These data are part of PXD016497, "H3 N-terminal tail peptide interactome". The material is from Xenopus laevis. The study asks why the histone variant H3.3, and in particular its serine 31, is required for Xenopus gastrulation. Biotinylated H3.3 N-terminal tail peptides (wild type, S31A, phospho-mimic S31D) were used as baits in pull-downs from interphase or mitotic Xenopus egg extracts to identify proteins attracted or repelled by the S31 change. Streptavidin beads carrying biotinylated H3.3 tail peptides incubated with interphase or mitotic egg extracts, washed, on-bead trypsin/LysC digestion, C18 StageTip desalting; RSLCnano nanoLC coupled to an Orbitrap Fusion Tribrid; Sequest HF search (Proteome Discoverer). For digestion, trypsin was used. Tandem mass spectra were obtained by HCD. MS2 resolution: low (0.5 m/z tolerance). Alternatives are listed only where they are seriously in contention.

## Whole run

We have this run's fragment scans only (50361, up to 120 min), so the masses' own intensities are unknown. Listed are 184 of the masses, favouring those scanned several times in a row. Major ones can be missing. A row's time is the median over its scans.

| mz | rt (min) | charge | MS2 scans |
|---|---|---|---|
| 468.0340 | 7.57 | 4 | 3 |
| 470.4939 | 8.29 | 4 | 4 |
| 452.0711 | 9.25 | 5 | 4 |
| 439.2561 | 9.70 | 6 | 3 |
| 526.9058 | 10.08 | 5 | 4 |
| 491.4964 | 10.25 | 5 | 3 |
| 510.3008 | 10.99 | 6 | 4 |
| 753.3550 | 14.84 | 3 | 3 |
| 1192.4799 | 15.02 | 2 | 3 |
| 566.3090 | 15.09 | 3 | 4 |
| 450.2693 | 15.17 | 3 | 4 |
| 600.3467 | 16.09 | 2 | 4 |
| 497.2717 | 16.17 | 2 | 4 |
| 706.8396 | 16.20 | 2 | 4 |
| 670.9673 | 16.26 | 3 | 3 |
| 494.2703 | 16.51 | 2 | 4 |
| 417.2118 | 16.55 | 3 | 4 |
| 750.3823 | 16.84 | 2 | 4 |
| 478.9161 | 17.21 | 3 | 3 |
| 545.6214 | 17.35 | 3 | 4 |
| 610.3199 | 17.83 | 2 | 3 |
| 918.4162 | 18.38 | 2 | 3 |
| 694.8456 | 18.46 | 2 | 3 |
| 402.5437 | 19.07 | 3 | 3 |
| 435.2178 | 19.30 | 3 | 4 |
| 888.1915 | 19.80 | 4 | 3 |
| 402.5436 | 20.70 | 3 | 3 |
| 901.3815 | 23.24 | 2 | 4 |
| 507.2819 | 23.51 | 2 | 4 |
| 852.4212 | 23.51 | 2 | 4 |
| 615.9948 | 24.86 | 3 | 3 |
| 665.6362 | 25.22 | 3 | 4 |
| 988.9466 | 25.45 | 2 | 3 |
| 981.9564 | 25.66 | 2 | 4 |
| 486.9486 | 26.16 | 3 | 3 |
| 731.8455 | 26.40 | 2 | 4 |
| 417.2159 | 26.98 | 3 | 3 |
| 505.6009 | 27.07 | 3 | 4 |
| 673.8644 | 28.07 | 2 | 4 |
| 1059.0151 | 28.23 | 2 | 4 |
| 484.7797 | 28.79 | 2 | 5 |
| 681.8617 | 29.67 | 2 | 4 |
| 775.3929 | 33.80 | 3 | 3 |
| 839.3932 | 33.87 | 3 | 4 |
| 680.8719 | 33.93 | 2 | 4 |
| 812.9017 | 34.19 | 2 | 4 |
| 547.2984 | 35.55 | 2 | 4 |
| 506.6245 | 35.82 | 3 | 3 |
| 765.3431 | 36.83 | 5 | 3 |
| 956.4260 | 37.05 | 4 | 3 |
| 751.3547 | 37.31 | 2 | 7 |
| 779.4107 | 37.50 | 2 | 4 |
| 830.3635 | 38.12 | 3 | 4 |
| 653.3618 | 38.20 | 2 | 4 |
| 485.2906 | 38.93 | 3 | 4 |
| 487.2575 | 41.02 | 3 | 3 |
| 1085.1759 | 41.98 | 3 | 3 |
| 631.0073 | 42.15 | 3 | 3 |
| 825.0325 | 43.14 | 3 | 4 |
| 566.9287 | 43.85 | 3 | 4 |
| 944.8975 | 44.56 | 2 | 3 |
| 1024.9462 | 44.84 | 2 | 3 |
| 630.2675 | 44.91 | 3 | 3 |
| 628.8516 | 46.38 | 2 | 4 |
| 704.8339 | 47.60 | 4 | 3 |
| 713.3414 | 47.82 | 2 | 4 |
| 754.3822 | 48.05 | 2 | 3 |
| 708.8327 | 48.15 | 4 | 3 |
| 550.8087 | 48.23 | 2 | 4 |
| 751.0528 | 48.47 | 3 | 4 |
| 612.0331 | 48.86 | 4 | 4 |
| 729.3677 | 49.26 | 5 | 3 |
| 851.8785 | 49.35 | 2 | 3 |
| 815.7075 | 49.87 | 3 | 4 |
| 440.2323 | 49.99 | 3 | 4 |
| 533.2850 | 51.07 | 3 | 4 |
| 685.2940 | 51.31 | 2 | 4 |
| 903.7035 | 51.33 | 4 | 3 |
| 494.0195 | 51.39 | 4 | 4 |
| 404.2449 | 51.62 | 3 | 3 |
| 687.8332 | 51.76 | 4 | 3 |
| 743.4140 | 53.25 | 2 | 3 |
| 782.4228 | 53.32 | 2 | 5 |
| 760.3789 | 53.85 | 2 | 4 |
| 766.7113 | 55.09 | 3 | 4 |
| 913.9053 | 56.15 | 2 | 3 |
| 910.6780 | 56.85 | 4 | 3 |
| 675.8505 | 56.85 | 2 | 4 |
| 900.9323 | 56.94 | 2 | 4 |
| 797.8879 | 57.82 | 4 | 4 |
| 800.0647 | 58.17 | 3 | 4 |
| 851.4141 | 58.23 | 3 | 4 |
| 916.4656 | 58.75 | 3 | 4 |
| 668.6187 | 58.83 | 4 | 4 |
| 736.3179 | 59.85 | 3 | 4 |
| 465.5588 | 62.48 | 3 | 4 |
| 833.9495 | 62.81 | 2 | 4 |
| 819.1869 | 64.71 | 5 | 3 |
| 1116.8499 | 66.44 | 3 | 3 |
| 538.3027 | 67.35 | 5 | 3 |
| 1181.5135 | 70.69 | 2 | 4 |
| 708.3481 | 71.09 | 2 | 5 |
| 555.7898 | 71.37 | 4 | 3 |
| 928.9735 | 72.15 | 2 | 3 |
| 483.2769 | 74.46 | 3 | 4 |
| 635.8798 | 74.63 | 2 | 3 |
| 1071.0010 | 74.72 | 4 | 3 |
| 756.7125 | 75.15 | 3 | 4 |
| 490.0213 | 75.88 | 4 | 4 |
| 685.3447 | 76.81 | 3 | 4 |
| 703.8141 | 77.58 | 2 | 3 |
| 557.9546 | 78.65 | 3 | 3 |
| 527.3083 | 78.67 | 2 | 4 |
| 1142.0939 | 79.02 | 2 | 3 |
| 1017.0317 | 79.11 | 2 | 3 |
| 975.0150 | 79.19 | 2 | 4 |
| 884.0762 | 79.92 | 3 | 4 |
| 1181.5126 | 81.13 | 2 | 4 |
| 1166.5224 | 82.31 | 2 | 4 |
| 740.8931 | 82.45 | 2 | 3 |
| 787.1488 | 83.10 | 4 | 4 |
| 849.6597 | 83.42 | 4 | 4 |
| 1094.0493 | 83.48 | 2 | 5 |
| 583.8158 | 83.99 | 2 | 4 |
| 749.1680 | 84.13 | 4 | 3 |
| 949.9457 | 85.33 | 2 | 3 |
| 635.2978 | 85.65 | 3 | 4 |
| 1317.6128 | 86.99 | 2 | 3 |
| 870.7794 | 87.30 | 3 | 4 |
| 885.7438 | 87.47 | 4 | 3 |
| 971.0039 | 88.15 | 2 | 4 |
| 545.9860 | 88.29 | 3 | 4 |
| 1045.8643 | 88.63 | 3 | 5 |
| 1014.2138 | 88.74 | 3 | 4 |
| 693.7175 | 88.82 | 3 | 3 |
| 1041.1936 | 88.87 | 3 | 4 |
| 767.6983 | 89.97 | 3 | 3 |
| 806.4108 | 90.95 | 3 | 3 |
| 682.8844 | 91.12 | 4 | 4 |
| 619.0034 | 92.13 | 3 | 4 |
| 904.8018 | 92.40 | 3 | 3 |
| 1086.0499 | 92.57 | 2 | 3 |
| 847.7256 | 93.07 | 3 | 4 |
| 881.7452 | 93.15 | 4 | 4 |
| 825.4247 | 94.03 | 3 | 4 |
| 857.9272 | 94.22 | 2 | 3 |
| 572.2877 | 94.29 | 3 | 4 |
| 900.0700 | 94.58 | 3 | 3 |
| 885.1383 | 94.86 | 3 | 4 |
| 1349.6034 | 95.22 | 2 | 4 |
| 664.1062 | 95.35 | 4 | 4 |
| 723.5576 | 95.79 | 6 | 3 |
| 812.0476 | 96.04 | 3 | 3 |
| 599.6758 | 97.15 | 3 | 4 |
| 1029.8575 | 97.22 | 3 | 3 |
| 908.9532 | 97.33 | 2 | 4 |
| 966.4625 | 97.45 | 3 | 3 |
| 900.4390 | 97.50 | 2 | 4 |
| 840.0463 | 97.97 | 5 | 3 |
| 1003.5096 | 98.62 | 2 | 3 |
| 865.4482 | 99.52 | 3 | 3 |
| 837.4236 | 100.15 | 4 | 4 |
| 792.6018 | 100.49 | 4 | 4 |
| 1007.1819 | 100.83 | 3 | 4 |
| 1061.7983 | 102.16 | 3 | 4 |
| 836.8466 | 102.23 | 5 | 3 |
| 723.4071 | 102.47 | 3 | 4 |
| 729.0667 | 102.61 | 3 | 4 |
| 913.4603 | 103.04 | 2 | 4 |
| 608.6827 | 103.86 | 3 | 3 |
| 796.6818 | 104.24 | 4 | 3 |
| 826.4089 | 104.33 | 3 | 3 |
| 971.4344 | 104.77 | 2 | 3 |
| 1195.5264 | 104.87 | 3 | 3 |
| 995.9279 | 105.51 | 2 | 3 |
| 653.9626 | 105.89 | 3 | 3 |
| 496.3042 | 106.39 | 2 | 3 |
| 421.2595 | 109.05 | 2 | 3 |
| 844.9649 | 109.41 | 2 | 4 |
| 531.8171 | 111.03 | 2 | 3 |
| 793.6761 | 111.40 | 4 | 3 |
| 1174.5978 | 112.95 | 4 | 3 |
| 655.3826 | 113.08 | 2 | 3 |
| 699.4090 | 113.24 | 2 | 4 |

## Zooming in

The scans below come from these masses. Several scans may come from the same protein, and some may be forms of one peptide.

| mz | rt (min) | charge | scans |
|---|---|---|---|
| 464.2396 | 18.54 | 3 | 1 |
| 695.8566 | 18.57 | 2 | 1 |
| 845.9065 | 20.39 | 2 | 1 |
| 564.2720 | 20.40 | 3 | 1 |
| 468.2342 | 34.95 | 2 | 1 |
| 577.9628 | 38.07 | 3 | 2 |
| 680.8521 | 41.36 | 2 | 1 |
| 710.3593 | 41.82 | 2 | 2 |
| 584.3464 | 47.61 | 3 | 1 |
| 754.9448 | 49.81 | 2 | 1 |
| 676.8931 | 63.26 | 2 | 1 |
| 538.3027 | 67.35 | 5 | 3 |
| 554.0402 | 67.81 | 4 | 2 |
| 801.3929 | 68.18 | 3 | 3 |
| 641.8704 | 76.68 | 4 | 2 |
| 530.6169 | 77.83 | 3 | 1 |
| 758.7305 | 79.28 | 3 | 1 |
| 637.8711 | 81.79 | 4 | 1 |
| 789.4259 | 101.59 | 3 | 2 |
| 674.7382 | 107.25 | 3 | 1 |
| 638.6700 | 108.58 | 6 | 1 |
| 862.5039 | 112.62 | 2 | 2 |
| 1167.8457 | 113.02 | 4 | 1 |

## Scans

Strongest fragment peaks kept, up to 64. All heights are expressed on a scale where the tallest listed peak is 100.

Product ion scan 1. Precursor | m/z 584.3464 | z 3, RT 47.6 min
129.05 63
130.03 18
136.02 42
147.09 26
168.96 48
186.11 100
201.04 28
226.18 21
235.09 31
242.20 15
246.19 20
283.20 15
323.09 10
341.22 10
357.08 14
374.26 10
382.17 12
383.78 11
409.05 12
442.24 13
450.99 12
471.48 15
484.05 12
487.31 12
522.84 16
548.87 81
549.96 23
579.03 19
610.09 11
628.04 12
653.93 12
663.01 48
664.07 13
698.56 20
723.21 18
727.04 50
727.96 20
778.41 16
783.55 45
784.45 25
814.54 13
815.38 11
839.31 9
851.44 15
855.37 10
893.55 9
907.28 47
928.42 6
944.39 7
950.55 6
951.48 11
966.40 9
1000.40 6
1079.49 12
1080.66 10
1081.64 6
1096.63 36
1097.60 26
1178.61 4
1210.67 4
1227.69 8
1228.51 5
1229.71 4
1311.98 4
Sequences that fit: {"GQIGAPMPGKVIDIKVK": "99%"}
Explained peaks: 147.09 -> y1 | 246.19 -> y2 | 374.26 -> y3 | 487.31 -> y4 | 814.54 -> y7 | 1096.63 -> y10 | 548.87 -> y10²⁺ | 1227.69 -> y11 | 663.01 -> y12²⁺ | 698.56 -> y13²⁺ | 727.04 -> y14²⁺ | 783.55 -> y15²⁺ | 522.84 -> y15³⁺ | 186.11 -> b2 | 129.05 -> y1-H2O | 1210.67 -> y11-NH3 | 653.93 -> y12-H2O²⁺ | 168.96 -> b2-NH3 | 1097.60 -> y10+i | 1228.51 -> y11+i

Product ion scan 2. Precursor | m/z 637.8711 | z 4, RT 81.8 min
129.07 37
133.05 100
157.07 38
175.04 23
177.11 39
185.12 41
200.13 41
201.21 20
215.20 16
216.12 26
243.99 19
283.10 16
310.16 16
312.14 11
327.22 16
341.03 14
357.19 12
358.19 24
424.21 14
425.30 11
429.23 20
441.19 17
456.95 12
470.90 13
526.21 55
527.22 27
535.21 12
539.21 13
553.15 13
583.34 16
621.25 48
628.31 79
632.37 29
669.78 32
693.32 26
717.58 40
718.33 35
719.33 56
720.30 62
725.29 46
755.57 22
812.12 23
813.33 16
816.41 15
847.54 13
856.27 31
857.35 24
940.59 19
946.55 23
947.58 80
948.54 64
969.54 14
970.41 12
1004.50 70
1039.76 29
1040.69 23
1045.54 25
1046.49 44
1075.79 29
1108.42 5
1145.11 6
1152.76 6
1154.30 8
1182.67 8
Sequences that fit: {"LATNAAITVLRVDQIIMAKPAGGPK": "99%"}
Explained peaks: 243.99 -> y2 | 358.19 -> y4 | 429.23 -> y5 | 215.20 -> y5²⁺ | 526.21 -> y6 | 725.29 -> y8 | 856.27 -> y9 | 969.54 -> y10 | 947.58 -> y18²⁺ | 1004.50 -> y19²⁺ | 1039.76 -> y20²⁺ | 1182.67 -> y23²⁺ | 185.12 -> b2 | 129.07 -> y1-H2O | 283.10 -> y3-H2O | 341.03 -> y4-NH3 | 1145.11 -> b23-NH3²⁺ | 157.07 -> a2 | 669.78 -> b13²⁺ or y19³⁺

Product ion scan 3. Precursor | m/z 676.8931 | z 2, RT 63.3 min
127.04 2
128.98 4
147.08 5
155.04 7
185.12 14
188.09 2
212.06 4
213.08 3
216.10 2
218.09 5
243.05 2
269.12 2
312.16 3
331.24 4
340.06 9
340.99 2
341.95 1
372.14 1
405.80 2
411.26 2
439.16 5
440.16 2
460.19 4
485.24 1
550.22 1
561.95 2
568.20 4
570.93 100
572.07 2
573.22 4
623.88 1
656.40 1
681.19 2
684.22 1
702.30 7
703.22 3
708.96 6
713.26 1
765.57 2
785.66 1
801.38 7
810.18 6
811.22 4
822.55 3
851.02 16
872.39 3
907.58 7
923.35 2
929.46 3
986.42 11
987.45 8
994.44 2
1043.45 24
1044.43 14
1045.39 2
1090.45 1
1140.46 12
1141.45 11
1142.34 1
Sequences that fit: {"LVPGGGAVEIELAK": "99%"}
Explained peaks: 147.08 -> y1 | 218.09 -> y2 | 331.24 -> y3 | 460.19 -> y4 | 573.22 -> y5 | 702.30 -> y6 | 801.38 -> y7 | 872.39 -> y8 | 929.46 -> y9 | 986.42 -> y10 | 1043.45 -> y11 | 1140.46 -> y12 | 570.93 -> y12²⁺ | 213.08 -> b2 | 128.98 -> y1-H2O | 185.12 -> a2 | 994.44 -> a11 | 703.22 -> y6+i | 987.45 -> y10+i | 1044.43 -> y11+i

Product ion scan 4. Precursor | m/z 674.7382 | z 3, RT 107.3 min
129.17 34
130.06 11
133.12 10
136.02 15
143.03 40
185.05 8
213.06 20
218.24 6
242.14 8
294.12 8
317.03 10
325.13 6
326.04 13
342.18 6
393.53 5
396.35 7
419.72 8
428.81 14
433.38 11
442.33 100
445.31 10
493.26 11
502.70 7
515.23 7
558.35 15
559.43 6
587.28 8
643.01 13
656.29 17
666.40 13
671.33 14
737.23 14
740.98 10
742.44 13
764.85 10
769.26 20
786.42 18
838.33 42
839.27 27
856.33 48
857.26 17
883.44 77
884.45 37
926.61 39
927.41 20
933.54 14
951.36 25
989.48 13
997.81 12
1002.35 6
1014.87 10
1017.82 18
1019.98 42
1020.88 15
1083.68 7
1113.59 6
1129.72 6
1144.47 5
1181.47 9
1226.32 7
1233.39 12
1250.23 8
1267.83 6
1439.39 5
Sequences that fit: {"GLPPVQAYLSIPDIIKVAK": "99%"}
Explained peaks: 218.24 -> y2 | 317.03 -> y3 | 445.31 -> y4 | 558.35 -> y5 | 671.33 -> y6 | 786.42 -> y7 | 883.44 -> y8 | 442.33 -> y8²⁺ | 1083.68 -> y10 | 926.61 -> y17²⁺ | 129.17 -> y1-H2O | 143.03 -> a2 | 136.02 -> imm(Y) | 559.43 -> y5+i | 884.45 -> y8+i

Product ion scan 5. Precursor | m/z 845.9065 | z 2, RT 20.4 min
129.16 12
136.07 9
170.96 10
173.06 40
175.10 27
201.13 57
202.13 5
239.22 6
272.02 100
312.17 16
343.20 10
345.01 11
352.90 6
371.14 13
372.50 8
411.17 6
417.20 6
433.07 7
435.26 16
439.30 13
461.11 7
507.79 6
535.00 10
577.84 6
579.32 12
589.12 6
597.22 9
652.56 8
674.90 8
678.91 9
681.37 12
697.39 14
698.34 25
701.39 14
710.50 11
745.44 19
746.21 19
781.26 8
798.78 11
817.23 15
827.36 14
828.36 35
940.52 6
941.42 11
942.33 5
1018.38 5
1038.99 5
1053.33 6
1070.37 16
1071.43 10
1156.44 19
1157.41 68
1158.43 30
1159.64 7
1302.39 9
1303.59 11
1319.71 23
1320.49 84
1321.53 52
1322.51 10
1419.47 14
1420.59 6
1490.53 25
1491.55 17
Sequences that fit: {"TVAVYSEQDTGQ[Deamidated]VHR": "95%"}
Explained peaks: 175.10 -> y1 | 312.17 -> y2 | 411.17 -> y3 | 597.22 -> y5 | 698.34 -> y6 | 941.42 -> y8 | 1070.37 -> y9 | 1157.41 -> y10 | 1320.49 -> y11 | 1419.47 -> y12 | 710.50 -> y12²⁺ | 1490.53 -> y13 | 201.13 -> b2 | 272.02 -> b3 | 371.14 -> b4 | 681.37 -> y6-NH3 | 1053.33 -> y9-NH3 | 1302.39 -> y11-H2O | 701.39 -> y12-H2O²⁺ | 173.06 -> a2 | 343.20 -> a4 | 579.32 -> y10²⁺ or y5-H2O | 136.07 -> imm(Y) | 942.33 -> y8+i | 1071.43 -> y9+i | 1158.43 -> y10+i | 1321.53 -> y11+i | 1420.59 -> y12+i | 1491.55 -> y13+i

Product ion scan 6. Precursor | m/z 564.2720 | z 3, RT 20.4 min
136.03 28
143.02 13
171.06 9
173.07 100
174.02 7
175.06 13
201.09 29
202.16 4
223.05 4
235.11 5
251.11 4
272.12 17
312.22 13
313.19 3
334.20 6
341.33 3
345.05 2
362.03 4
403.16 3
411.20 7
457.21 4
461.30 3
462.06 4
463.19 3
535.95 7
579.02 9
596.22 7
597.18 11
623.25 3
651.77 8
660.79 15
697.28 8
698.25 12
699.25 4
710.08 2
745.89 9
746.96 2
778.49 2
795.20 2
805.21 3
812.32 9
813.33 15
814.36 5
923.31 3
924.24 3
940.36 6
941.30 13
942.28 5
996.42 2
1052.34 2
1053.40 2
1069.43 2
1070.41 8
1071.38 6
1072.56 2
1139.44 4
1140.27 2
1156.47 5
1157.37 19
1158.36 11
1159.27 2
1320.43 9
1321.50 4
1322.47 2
The same neutral mass as scan 5, at another charge and at about the same time. The peaks in common include scan 5's y2, y3, y5, y6, y8, y9, y10 and y11.
Sequences that fit: {"TVAVYSEQDTGQ[Deamidated]VHR": "50%", "TVAVYSEQ[Deamidated]DTGQVHR": "45%"}
Explained peaks, taking the likeliest candidate: 175.06 -> y1 | 312.22 -> y2 | 411.20 -> y3 | 597.18 -> y5 | 698.25 -> y6 | 813.33 -> y7 | 941.30 -> y8 | 1070.41 -> y9 | 535.95 -> y9²⁺ | 1157.37 -> y10 | 579.02 -> y10²⁺ | 1320.43 -> y11 | 660.79 -> y11²⁺ | 745.89 -> y13²⁺ | 201.09 -> b2 | 272.12 -> b3 | 1139.44 -> y10-H2O | 651.77 -> y11-H2O²⁺ | 173.07 -> a2 | 136.03 -> imm(Y) | 699.25 -> y6+i | 814.36 -> y7+i | 942.28 -> y8+i | 1071.38 -> y9+i | 1140.27 -> y10-H2O+i | 1158.36 -> y10+i | 1321.50 -> y11+i

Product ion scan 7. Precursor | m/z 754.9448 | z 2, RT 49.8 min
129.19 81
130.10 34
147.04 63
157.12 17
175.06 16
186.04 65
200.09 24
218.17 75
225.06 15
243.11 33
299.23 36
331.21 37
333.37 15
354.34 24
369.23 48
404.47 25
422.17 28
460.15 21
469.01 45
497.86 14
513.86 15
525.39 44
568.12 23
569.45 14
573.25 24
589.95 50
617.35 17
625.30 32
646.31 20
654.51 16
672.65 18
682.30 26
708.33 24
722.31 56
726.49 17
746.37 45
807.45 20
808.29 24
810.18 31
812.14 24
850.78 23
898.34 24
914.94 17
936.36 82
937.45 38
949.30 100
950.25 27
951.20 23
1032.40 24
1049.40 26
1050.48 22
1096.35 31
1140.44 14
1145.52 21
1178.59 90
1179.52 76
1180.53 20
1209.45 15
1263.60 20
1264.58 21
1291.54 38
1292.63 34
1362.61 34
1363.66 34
Compared with scan 3, this peptide measures about 156.10 Da heavier. Shared peaks include that scan's y1, y2, y3, y4, y5 and y12. Shifted by that mass: that scan's b2 to 369.23 (b3 here).
Sequences that fit: {"RLVPGGGAVEIELAK": "99%"}
Explained peaks: 147.04 -> y1 | 218.17 -> y2 | 331.21 -> y3 | 460.15 -> y4 | 573.25 -> y5 | 1140.44 -> y12 | 369.23 -> b3 | 708.33 -> b8 | 807.45 -> b9 | 404.47 -> b9²⁺ | 936.36 -> b10 | 1049.40 -> b11 | 525.39 -> b11²⁺ | 1178.59 -> b12 | 589.95 -> b12²⁺ | 1291.54 -> b13 | 646.31 -> b13²⁺ | 1362.61 -> b14 | 200.09 -> y2-H2O | 1032.40 -> b11-NH3 | 129.19 -> a1 or y1-H2O | 937.45 -> b10+i | 1050.48 -> b11+i | 1179.52 -> b12+i | 1292.63 -> b13+i | 1363.66 -> b14+i

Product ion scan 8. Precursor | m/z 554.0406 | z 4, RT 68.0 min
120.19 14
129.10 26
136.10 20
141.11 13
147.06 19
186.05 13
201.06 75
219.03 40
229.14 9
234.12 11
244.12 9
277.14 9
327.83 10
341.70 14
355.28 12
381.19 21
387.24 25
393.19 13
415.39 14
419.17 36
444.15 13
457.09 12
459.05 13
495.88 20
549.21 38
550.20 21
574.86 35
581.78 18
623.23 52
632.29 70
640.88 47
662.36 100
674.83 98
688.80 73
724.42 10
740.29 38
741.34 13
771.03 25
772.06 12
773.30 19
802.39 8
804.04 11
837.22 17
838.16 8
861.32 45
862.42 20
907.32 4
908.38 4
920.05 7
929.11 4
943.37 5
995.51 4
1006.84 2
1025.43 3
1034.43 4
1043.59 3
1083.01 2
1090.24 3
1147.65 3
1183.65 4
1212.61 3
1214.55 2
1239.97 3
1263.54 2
Sequences that fit: {"DLPRIEGRPGATLPPM[Oxidation]DFSK": "99%"}
Explained peaks: 147.06 -> y1 | 234.12 -> y2 | 381.19 -> y3 | 740.29 -> y6 | 837.22 -> y7 | 419.17 -> y7²⁺ | 662.36 -> y18³⁺ | 229.14 -> b2 | 724.42 -> b6 | 1263.54 -> b12 | 632.29 -> b12²⁺ | 688.80 -> b13²⁺ | 129.10 -> y1-H2O | 623.23 -> b12-H2O²⁺ | 201.06 -> a2 | 741.34 -> y6+i | 838.16 -> y7+i

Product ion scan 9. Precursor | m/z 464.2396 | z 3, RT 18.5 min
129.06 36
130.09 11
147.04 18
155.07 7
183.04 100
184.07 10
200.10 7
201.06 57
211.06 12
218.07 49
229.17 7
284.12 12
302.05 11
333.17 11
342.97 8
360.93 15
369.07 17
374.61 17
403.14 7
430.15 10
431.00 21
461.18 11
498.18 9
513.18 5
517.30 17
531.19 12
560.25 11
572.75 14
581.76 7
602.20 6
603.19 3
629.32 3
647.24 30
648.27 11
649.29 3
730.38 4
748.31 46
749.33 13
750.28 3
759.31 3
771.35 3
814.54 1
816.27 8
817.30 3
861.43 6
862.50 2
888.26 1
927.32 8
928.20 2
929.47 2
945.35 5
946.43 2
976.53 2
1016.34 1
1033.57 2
Sequences that fit: {"EVEGDITSVKDAK": "99%"}
Explained peaks: 147.04 -> y1 | 218.07 -> y2 | 333.17 -> y3 | 461.18 -> y4 | 560.25 -> y5 | 647.24 -> y6 | 748.31 -> y7 | 374.61 -> y7²⁺ | 861.43 -> y8 | 431.00 -> y8²⁺ | 976.53 -> y9 | 1033.57 -> y10 | 517.30 -> y10²⁺ | 581.76 -> y11²⁺ | 229.17 -> b2 | 129.06 -> y1-H2O | 200.10 -> y2-H2O | 629.32 -> y6-H2O | 730.38 -> y7-H2O | 572.75 -> y11-H2O²⁺ | 211.06 -> b2-H2O | 201.06 -> a2 | 648.27 -> y6+i | 749.33 -> y7+i | 862.50 -> y8+i

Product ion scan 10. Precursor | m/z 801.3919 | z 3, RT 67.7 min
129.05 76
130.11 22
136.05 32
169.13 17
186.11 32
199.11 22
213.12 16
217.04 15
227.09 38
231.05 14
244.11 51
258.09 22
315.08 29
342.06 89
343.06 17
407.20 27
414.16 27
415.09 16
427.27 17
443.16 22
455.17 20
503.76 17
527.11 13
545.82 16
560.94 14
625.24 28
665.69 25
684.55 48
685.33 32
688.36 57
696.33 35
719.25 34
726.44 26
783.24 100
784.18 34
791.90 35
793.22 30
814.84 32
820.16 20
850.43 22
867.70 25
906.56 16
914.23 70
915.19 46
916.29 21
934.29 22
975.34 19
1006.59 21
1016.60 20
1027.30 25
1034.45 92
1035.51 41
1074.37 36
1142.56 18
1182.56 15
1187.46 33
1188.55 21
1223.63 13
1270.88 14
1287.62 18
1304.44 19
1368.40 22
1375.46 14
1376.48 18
Sequences that fit: {"LKGKYDDITPEDIMSAAM[Oxidation]YPK": "99%"}
Explained peaks: 244.11 -> y2 | 407.20 -> y3 | 625.24 -> y5 | 696.33 -> y6 | 783.24 -> y7 | 914.23 -> y8 | 1027.30 -> y9 | 1142.56 -> y10 | 684.55 -> y12²⁺ | 791.90 -> y14²⁺ | 427.27 -> b4 | 1034.45 -> b9 | 688.36 -> b12²⁺ | 129.05 -> y1-H2O | 726.44 -> y13-H2O²⁺ | 136.05 -> imm(Y) | 784.18 -> y7+i | 915.19 -> y8+i | 1035.51 -> b9+i

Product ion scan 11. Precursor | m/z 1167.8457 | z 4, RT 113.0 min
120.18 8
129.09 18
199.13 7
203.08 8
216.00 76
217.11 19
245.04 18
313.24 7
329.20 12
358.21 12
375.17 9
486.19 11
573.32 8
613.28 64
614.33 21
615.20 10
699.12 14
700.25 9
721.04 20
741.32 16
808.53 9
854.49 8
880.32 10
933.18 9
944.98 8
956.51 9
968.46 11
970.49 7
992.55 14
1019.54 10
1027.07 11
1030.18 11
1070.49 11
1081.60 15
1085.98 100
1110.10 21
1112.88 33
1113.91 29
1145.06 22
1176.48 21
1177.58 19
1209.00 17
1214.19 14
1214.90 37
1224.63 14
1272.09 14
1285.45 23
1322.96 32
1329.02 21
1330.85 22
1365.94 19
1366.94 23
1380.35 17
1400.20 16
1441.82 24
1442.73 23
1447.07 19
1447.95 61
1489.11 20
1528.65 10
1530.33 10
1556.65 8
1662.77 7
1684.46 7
Sequences that fit: {"TNIPFLQNVLNNNQFLHGTVDTQFIDENPDLFNLKPVQNR selected as M+1": "45%", "TNIPFLQNVLNNNQFLHGTVDTQ[Deamidated]FIDENPDLFNLKPVQNR": "10%", "TNIPFLQNVLN[Deamidated]NNQFLHGTVDTQFIDENPDLFNLKPVQNR": "5%", "TNIPFLQNVLNNN[Deamidated]QFLHGTVDTQFIDENPDLFNLKPVQNR": "5%", "anything else": "35%"}
Explained peaks, taking the likeliest candidate: 613.28 -> y5 | 741.32 -> y6 | 854.49 -> y7 | 968.46 -> y8 | 721.04 -> y12²⁺ | 956.51 -> y16²⁺ | 1030.18 -> y17²⁺ | 1330.85 -> y23²⁺ | 933.18 -> y24³⁺ | 1285.45 -> y33³⁺ | 1365.94 -> y35³⁺ | 216.00 -> b2 | 329.20 -> b3 | 573.32 -> b5 | 1662.77 -> b29²⁺ | 199.13 -> b2-NH3 | 120.18 -> imm(F) | 614.33 -> y5+i

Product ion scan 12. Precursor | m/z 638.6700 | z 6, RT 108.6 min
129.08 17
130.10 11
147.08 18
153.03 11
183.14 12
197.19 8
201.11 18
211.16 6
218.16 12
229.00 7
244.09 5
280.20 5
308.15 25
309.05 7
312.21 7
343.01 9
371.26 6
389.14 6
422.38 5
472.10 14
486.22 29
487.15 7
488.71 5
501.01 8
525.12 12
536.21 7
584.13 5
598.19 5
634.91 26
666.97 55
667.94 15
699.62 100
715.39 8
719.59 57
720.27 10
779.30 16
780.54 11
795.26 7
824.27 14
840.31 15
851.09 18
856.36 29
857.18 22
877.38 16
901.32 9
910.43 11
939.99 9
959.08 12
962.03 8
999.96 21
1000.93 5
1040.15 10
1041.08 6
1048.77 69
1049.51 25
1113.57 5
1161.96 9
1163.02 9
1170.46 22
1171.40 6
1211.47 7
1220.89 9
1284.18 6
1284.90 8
Sequences that fit: {"ASPSSVDPVIPPIPMNEPPPGFRDILLREGPEGFAK": "90%"}
Explained peaks: 147.08 -> y1 | 218.16 -> y2 | 183.14 -> y3²⁺ | 422.38 -> y4 | 999.96 -> y18²⁺ | 666.97 -> y18³⁺ | 1048.77 -> y19²⁺ | 699.62 -> y19³⁺ | 1170.46 -> y21²⁺ | 824.27 -> y22³⁺ | 1284.18 -> y23²⁺ | 959.08 -> y26³⁺ | 343.01 -> b4 | 840.31 -> b9 | 129.08 -> y1-H2O | 201.11 -> y2-NH3

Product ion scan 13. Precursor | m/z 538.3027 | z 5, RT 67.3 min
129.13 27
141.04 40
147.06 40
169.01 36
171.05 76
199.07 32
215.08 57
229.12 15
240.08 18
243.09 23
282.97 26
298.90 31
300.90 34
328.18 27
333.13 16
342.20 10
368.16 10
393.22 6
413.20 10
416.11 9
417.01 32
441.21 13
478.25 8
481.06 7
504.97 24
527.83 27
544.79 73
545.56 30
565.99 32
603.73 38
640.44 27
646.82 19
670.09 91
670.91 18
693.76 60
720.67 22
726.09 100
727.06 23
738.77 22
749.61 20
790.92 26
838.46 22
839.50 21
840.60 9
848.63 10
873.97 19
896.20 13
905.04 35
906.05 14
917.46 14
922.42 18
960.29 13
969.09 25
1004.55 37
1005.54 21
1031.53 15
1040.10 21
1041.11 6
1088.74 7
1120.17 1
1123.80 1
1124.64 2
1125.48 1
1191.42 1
Sequences that fit: {"VVEIAPAAQLDLQLRDRLTHDSVK": "99%"}
Explained peaks: 147.06 -> y1 | 333.13 -> y3 | 478.25 -> y8²⁺ | 790.92 -> y13²⁺ | 527.83 -> y13³⁺ | 848.63 -> y14²⁺ | 565.99 -> y14³⁺ | 905.04 -> y15²⁺ | 603.73 -> y15³⁺ | 969.09 -> y16²⁺ | 1004.55 -> y17²⁺ | 670.09 -> y17³⁺ | 1040.10 -> y18²⁺ | 693.76 -> y18³⁺ | 1088.74 -> y19²⁺ | 199.07 -> b2 | 328.18 -> b3 | 441.21 -> b4 | 129.13 -> y1-H2O | 229.12 -> y2-NH3 | 896.20 -> y15-H2O²⁺ | 171.05 -> a2 | 413.20 -> a4

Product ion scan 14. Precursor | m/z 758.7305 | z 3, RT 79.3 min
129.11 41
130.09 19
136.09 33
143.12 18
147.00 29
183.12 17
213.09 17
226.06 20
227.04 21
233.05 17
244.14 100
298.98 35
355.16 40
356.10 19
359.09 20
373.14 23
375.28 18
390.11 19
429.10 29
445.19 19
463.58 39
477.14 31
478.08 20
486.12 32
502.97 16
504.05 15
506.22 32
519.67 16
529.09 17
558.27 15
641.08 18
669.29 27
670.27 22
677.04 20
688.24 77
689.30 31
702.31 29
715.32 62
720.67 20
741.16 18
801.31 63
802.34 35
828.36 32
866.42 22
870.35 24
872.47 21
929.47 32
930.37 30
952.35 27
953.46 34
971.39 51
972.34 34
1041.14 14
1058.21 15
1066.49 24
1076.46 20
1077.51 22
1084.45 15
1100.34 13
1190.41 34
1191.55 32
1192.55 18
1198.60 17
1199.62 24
Sequences that fit: {"AALHLYSNTLNFQISEVEPK": "99%"}
Explained peaks: 147.00 -> y1 | 244.14 -> y2 | 373.14 -> y3 | 688.24 -> y6 | 801.31 -> y7 | 929.47 -> y8 | 1076.46 -> y9 | 1190.41 -> y10 | 143.12 -> b2 | 506.22 -> b5 | 669.29 -> b6 | 870.35 -> b8 | 971.39 -> b9 | 486.12 -> b9²⁺ | 1084.45 -> b10 | 1198.60 -> b11 | 226.06 -> y2-H2O | 227.04 -> y2-NH3 | 828.36 -> b15-H2O²⁺ | 1066.49 -> y18²⁺ or b10-H2O | 136.09 -> imm(Y) | 689.30 -> y6+i | 802.34 -> y7+i | 972.34 -> b9+i | 1191.55 -> y10+i

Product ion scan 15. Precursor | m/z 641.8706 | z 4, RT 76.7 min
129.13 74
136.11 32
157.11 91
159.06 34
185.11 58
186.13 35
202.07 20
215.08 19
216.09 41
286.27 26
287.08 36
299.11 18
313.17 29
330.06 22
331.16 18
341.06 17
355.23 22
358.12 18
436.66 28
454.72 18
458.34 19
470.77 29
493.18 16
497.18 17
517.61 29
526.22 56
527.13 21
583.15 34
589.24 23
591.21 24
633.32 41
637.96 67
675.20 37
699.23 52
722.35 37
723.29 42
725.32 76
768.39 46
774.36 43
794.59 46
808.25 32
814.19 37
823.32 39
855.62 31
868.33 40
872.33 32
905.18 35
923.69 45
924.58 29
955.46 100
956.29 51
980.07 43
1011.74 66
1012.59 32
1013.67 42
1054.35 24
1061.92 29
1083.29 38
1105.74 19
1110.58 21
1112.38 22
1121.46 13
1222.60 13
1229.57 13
Compared with scan 2, the neutral mass is about 16.00 Da heavier. Shared peaks include that scan's b2, y4, y5²⁺, y6 and y8. Shifted by that mass, divided by the ion's charge: scan 2's y9 to 872.33, y18²⁺ to 955.46.
Sequences that fit: {"LATNAAITVLRVDQIIM[Oxidation]AKPAGGPK": "99%"}
Explained peaks: 358.12 -> y4 | 215.08 -> y5²⁺ | 526.22 -> y6 | 725.32 -> y8 | 872.33 -> y9 | 436.66 -> y9²⁺ | 493.18 -> y10²⁺ | 855.62 -> y16²⁺ | 905.18 -> y17²⁺ | 955.46 -> y18²⁺ | 675.20 -> y19³⁺ | 1083.29 -> y21²⁺ | 185.11 -> b2 | 286.27 -> b3 | 129.13 -> y1-H2O | 341.06 -> y4-NH3 | 157.11 -> a2 | 527.13 -> y6+i

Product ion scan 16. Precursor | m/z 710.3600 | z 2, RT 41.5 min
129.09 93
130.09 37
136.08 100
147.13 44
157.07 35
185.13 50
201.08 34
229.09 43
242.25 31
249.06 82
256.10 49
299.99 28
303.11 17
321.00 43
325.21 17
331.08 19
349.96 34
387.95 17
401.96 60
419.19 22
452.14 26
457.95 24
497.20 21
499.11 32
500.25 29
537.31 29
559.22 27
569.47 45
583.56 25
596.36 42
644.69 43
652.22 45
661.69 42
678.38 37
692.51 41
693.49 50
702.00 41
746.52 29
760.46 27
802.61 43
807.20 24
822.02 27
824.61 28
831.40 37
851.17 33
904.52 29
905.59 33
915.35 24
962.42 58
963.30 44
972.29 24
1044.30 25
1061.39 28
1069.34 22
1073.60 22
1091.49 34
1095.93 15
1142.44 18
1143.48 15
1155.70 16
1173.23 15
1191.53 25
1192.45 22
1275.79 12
Sequences that fit: {"DLTQMADEQLKK": "85%", "anything else": "15%"}
Explained peaks: 147.13 -> y1 | 760.46 -> y6 | 831.40 -> y7 | 962.42 -> y8 | 1191.53 -> y10 | 596.36 -> y10²⁺ | 229.09 -> b2 | 457.95 -> b4 | 904.52 -> b8 | 129.09 -> y1-H2O | 201.08 -> a2 | 963.30 -> y8+i | 1192.45 -> y10+i

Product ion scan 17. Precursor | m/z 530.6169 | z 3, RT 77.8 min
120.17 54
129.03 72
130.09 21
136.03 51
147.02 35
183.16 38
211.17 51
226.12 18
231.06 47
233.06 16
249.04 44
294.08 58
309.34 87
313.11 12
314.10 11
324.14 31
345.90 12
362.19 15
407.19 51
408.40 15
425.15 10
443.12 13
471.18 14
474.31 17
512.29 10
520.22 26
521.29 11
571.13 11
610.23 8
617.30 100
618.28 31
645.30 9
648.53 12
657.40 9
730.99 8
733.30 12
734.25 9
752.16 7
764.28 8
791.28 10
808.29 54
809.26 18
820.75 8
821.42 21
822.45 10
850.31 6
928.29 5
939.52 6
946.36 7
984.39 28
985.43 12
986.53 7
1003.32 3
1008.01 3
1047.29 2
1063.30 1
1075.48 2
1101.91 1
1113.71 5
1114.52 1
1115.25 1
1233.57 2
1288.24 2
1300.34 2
Sequences that fit: {"EFSNKYGFPIIFK": "99%"}
Explained peaks: 147.02 -> y1 | 294.08 -> y2 | 407.19 -> y3 | 520.22 -> y4 | 617.30 -> y5 | 309.34 -> y5²⁺ | 764.28 -> y6 | 821.42 -> y7 | 984.39 -> y8 | 657.40 -> y11²⁺ | 730.99 -> y12²⁺ | 129.03 -> y1-H2O | 752.16 -> b6-NH3 | 808.29 -> b7-H2O | 249.04 -> a2 | 648.53 -> y11-H2O²⁺ or b11²⁺ | 120.17 -> imm(F) | 136.03 -> imm(Y) | 521.29 -> y4+i | 618.28 -> y5+i | 809.26 -> b7-H2O+i | 822.45 -> y7+i | 985.43 -> y8+i

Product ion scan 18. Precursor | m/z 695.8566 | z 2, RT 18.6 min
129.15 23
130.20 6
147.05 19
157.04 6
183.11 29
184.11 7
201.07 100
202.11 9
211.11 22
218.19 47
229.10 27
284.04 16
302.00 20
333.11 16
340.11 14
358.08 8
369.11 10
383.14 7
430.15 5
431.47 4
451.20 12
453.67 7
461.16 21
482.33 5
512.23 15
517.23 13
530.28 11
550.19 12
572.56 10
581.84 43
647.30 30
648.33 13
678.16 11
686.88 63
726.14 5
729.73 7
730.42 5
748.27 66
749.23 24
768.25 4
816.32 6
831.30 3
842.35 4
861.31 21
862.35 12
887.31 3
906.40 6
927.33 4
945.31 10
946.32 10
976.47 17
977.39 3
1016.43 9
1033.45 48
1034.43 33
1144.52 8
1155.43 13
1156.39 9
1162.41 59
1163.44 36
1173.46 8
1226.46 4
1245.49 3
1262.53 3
The same neutral mass as scan 9, in a different charge state and at about the same time. Recurring here: scan 9's y6, y7, y8, y8²⁺, y9, y10, y10²⁺ and y11²⁺.
Sequences that fit: {"EVEGDITSVKDAK": "99%"}
Explained peaks: 147.05 -> y1 | 218.19 -> y2 | 333.11 -> y3 | 461.16 -> y4 | 647.30 -> y6 | 748.27 -> y7 | 861.31 -> y8 | 431.47 -> y8²⁺ | 976.47 -> y9 | 1033.45 -> y10 | 517.23 -> y10²⁺ | 1162.41 -> y11 | 581.84 -> y11²⁺ | 229.10 -> b2 | 358.08 -> b3 | 530.28 -> b5 | 831.30 -> b8 | 1173.46 -> b11 | 730.42 -> y7-H2O | 1016.43 -> y10-NH3 | 1144.52 -> y11-H2O | 211.11 -> b2-H2O | 340.11 -> b3-H2O | 512.23 -> b5-H2O | 726.14 -> b7-H2O | 1155.43 -> b11-H2O | 1226.46 -> b12-H2O | 201.07 -> a2 | 686.88 -> precursor-H2O²⁺ | 648.33 -> y6+i | 749.23 -> y7+i | 862.35 -> y8+i | 977.39 -> y9+i | 1034.43 -> y10+i | 1156.39 -> b11-H2O+i | 1163.44 -> y11+i

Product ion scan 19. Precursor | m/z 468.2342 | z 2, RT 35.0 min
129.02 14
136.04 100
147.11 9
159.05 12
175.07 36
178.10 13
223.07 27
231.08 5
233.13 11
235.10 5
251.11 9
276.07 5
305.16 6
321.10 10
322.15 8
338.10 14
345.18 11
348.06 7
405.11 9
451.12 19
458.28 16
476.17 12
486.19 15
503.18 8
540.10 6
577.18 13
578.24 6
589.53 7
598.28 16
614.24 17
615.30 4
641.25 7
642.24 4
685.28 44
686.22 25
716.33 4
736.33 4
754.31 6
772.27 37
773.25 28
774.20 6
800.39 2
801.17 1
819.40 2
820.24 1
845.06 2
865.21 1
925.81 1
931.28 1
Sequences that fit: {"YSSFIYR": "99%"}
Explained peaks: 175.07 -> y1 | 451.12 -> y3 | 685.28 -> y5 | 772.27 -> y6 | 251.11 -> b2 | 754.31 -> y6-H2O | 233.13 -> b2-H2O | 223.07 -> a2 | 321.10 -> y2-NH3 or b3-NH3 | 338.10 -> b3 or y2 | 598.28 -> y4 or b5 | 686.22 -> y5+i

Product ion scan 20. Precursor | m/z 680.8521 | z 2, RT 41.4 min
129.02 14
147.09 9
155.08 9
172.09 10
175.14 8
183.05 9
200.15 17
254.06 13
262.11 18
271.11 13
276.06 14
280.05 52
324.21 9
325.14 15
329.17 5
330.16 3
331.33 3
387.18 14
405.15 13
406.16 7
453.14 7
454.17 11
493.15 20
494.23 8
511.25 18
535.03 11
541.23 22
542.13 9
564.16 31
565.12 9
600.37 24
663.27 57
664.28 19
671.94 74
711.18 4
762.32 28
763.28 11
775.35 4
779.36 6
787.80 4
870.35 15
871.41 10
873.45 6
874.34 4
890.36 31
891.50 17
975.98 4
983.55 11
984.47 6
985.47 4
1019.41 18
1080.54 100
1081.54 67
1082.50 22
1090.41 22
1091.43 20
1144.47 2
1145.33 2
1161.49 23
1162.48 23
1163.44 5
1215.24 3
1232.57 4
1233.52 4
Sequences that fit: {"QAAAEQVVAGFNR": "99%"}
Explained peaks: 175.14 -> y1 | 493.15 -> y4 | 564.16 -> y5 | 663.27 -> y6 | 762.32 -> y7 | 890.36 -> y8 | 1019.41 -> y9 | 1090.41 -> y10 | 1161.49 -> y11 | 1232.57 -> y12 | 200.15 -> b2 | 271.11 -> b3 | 873.45 -> y8-NH3 | 1144.47 -> y11-NH3 | 183.05 -> b2-NH3 | 254.06 -> b3-NH3 | 325.14 -> b4-NH3 | 453.14 -> b5-H2O | 454.17 -> b5-NH3 | 779.36 -> b8-H2O | 172.09 -> a2 | 671.94 -> precursor-H2O²⁺ | 494.23 -> y4+i | 565.12 -> y5+i | 664.28 -> y6+i | 763.28 -> y7+i | 874.34 -> y8-NH3+i | 891.50 -> y8+i | 1233.52 -> y12+i

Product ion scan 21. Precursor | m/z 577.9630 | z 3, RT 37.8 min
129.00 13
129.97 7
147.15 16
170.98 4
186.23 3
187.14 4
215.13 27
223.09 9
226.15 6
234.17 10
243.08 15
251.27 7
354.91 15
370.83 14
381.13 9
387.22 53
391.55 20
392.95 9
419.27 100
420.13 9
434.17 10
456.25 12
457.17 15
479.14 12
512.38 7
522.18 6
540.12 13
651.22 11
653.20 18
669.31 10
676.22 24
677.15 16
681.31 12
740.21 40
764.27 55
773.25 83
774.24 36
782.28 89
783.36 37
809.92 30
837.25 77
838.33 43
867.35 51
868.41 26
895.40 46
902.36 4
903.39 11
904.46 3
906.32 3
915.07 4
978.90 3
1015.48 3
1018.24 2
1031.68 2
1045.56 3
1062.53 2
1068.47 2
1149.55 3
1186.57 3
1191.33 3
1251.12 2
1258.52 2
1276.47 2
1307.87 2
Against scan 8, the neutral mass is about 481.27 Da lighter. The peaks in common include that scan's y1, y2, y3, y6, y7 and y7²⁺. Shifted by that mass, divided by the ion's charge: scan 8's b6 to 243.08 (b2 here), b12 to 782.28 (b8 here), b12²⁺ to 391.55 (b8²⁺ here).
Sequences that fit: {"IEGRPGATLPPM[Oxidation]DFSK": "99%"}
Explained peaks: 147.15 -> y1 | 234.17 -> y2 | 381.13 -> y3 | 740.21 -> y6 | 370.83 -> y6²⁺ | 837.25 -> y7 | 419.27 -> y7²⁺ | 1276.47 -> y12 | 809.92 -> y15²⁺ | 243.08 -> b2 | 456.25 -> b4 | 681.31 -> b7 | 782.28 -> b8 | 391.55 -> b8²⁺ | 895.40 -> b9 | 676.22 -> b13²⁺ | 129.00 -> y1-H2O | 479.14 -> y4-NH3 | 1258.52 -> y12-H2O | 764.27 -> b8-H2O | 215.13 -> a2 | 653.20 -> a7 | 783.36 -> b8+i | 838.33 -> y7+i

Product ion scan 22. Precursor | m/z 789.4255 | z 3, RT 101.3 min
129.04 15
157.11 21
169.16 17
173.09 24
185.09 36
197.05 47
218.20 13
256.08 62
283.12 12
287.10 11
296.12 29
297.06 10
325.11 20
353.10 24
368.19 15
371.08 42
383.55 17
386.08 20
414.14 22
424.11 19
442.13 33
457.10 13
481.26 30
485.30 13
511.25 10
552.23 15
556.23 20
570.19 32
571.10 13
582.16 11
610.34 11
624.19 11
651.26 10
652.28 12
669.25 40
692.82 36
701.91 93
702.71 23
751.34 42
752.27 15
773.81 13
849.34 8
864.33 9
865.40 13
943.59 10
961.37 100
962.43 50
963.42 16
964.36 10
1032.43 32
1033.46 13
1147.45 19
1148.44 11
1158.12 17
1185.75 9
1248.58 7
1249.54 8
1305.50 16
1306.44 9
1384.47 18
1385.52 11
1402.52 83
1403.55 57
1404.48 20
Sequences that fit: {"AIAVSAGVPVVPGTDAPISCLTEAK": "99%"}
Explained peaks: 864.33 -> y8 | 961.37 -> y9 | 481.26 -> y9²⁺ | 1032.43 -> y10 | 1147.45 -> y11 | 1248.58 -> y12 | 1305.50 -> y13 | 1402.52 -> y14 | 701.91 -> y14²⁺ | 849.34 -> y17²⁺ | 185.09 -> b2 | 256.08 -> b3 | 442.13 -> b5 | 570.19 -> b7 | 669.25 -> b8 | 865.40 -> b10 | 610.34 -> b14²⁺ | 692.82 -> y14-H2O²⁺ | 424.11 -> b5-H2O | 552.23 -> b7-H2O | 651.26 -> b8-H2O | 157.11 -> a2 | 414.14 -> a5 | 751.34 -> y7 or y15²⁺ | 571.10 -> b7+i | 962.43 -> y9+i | 1033.46 -> y10+i | 1148.44 -> y11+i | 1306.44 -> y13+i | 1403.55 -> y14+i

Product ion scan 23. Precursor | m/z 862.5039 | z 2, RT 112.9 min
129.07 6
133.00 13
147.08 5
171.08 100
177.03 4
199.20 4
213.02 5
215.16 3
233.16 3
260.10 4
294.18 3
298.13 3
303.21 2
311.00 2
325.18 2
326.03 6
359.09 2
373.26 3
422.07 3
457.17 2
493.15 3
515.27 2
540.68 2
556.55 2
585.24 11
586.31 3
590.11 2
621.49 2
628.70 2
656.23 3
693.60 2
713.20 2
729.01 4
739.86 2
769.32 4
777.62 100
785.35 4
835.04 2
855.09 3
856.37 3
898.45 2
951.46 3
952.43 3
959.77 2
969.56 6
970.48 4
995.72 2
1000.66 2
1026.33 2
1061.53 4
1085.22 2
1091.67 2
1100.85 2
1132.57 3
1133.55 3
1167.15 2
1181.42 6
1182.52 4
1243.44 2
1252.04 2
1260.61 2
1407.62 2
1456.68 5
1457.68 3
Relative to scan 4, this peptide measures about 298.20 Da lighter. Moved by the same mass: scan 4's y4 to 147.08 (y1 here), y5 to 260.10 (y2 here), y6 to 373.26 (y3 here), y8 to 585.24 (y5 here), y10 to 785.35 (y7 here).
Sequences that fit: {"GLPPVQAYLSIPDIIK": "99%"}
Explained peaks: 147.08 -> y1 | 260.10 -> y2 | 373.26 -> y3 | 585.24 -> y5 | 785.35 -> y7 | 898.45 -> y8 | 1061.53 -> y9 | 1132.57 -> y10 | 1456.68 -> y13 | 729.01 -> y13²⁺ | 777.62 -> y14²⁺ | 171.08 -> b2 | 1026.33 -> b10 | 129.07 -> y1-H2O | 586.31 -> y5+i | 1457.68 -> y13+i

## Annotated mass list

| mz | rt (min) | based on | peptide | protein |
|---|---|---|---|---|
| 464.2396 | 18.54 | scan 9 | EVEGDITSVKDAK | cct8.L |
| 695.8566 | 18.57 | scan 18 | EVEGDITSVKDAK | cct8.L |
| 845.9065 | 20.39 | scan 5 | TVAVYSEQDTGQ[Deamidated]VHR | a variant or close relative of Pyruvate carboxylase (A0A1L8GCZ4) |
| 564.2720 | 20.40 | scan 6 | TVAVYSEQDTGQ[Deamidated]VHR (site uncertain) | a variant or close relative of Pyruvate carboxylase (A0A1L8GCZ4) |
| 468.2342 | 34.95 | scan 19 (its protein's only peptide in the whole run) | YSSFIYR | Late histone H2B.2.2 (A0A1L8ENU1) (rests on one peptide) |
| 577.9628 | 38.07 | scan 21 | IEGRPGATLPPM[Oxidation]DFSK | a variant or close relative of Pyruvate carboxylase (A0A1L8GCZ4) |
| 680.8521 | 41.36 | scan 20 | QAAAEQVVAGFNR | Prefoldin subunit 2 (A0A1L8F506) |
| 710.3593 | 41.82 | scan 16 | DLTQMADEQLKK | naa10.S |
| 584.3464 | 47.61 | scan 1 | GQIGAPMPGKVIDIKVK | a variant or close relative of Pyruvate carboxylase (A0A1L8GCZ4) |
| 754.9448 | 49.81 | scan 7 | RLVPGGGAVEIELAK | cct8.L |
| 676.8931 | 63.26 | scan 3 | LVPGGGAVEIELAK | cct8.L |
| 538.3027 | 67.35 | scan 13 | VVEIAPAAQLDLQLRDRLTHDSVK | a variant or close relative of Pyruvate carboxylase (A0A1L8GCZ4) |
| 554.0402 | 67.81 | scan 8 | DLPRIEGRPGATLPPM[Oxidation]DFSK | a variant or close relative of Pyruvate carboxylase (A0A1L8GCZ4) |
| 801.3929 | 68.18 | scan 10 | LKGKYDDITPEDIMSAAM[Oxidation]YPK | a variant or close relative of Pyruvate carboxylase (A0A1L8GCZ4) |
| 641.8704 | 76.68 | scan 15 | LATNAAITVLRVDQIIM[Oxidation]AKPAGGPK | cct8.L |
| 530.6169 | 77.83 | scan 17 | EFSNKYGFPIIFK | a variant or close relative of Pyruvate carboxylase (A0A1L8GCZ4) |
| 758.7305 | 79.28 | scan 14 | AALHLYSNTLNFQISEVEPK | naa10.S |
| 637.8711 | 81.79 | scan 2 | LATNAAITVLRVDQIIMAKPAGGPK | cct8.L |
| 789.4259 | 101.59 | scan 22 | AIAVSAGVPVVPGTDAPISCLTEAK | a variant or close relative of Pyruvate carboxylase (A0A1L8GCZ4) |
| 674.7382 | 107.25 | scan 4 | GLPPVQAYLSIPDIIKVAK | a variant or close relative of Pyruvate carboxylase (A0A1L8GCZ4) |
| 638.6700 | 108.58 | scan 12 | ASPSSVDPVIPPIPMNEPPPGFRDILLREGPEGFAK | a variant or close relative of Pyruvate carboxylase (A0A1L8GCZ4) |
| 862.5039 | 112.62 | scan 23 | GLPPVQAYLSIPDIIK | a variant or close relative of Pyruvate carboxylase (A0A1L8GCZ4) |
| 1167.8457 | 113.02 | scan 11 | TNIPFLQNVLNNNQFLHGTVDTQFIDENPDLFNLKPVQNR selected as M+1 (only a guess) | a variant or close relative of Pyruvate carboxylase (A0A1L8GCZ4), if the peptide is right |

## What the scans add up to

- Scans 1, 4, 5, 6, 8, 10, 12, 13, 17, 21, 22 and 23: 11 peptides of Pyruvate carboxylase (LOC108715122, A0A1L8GCZ4) or of its close relatives. Scan 11 may belong here too.
- Scans 2, 3, 7, 9, 15 and 18: 4 peptides of T-complex protein 1 subunit theta (cct8.L, Q7ZTL5). These scans cover residues 226-238, 407-421 and 510-534 of its 546 residues.
- Scans 14 and 16: 2 peptides of N-terminal amino-acid N(alpha)-acetyltransferase NatA (naa10.S, Q7ZXW3). These scans cover residues 117-136 and 150-161 of its 237 residues.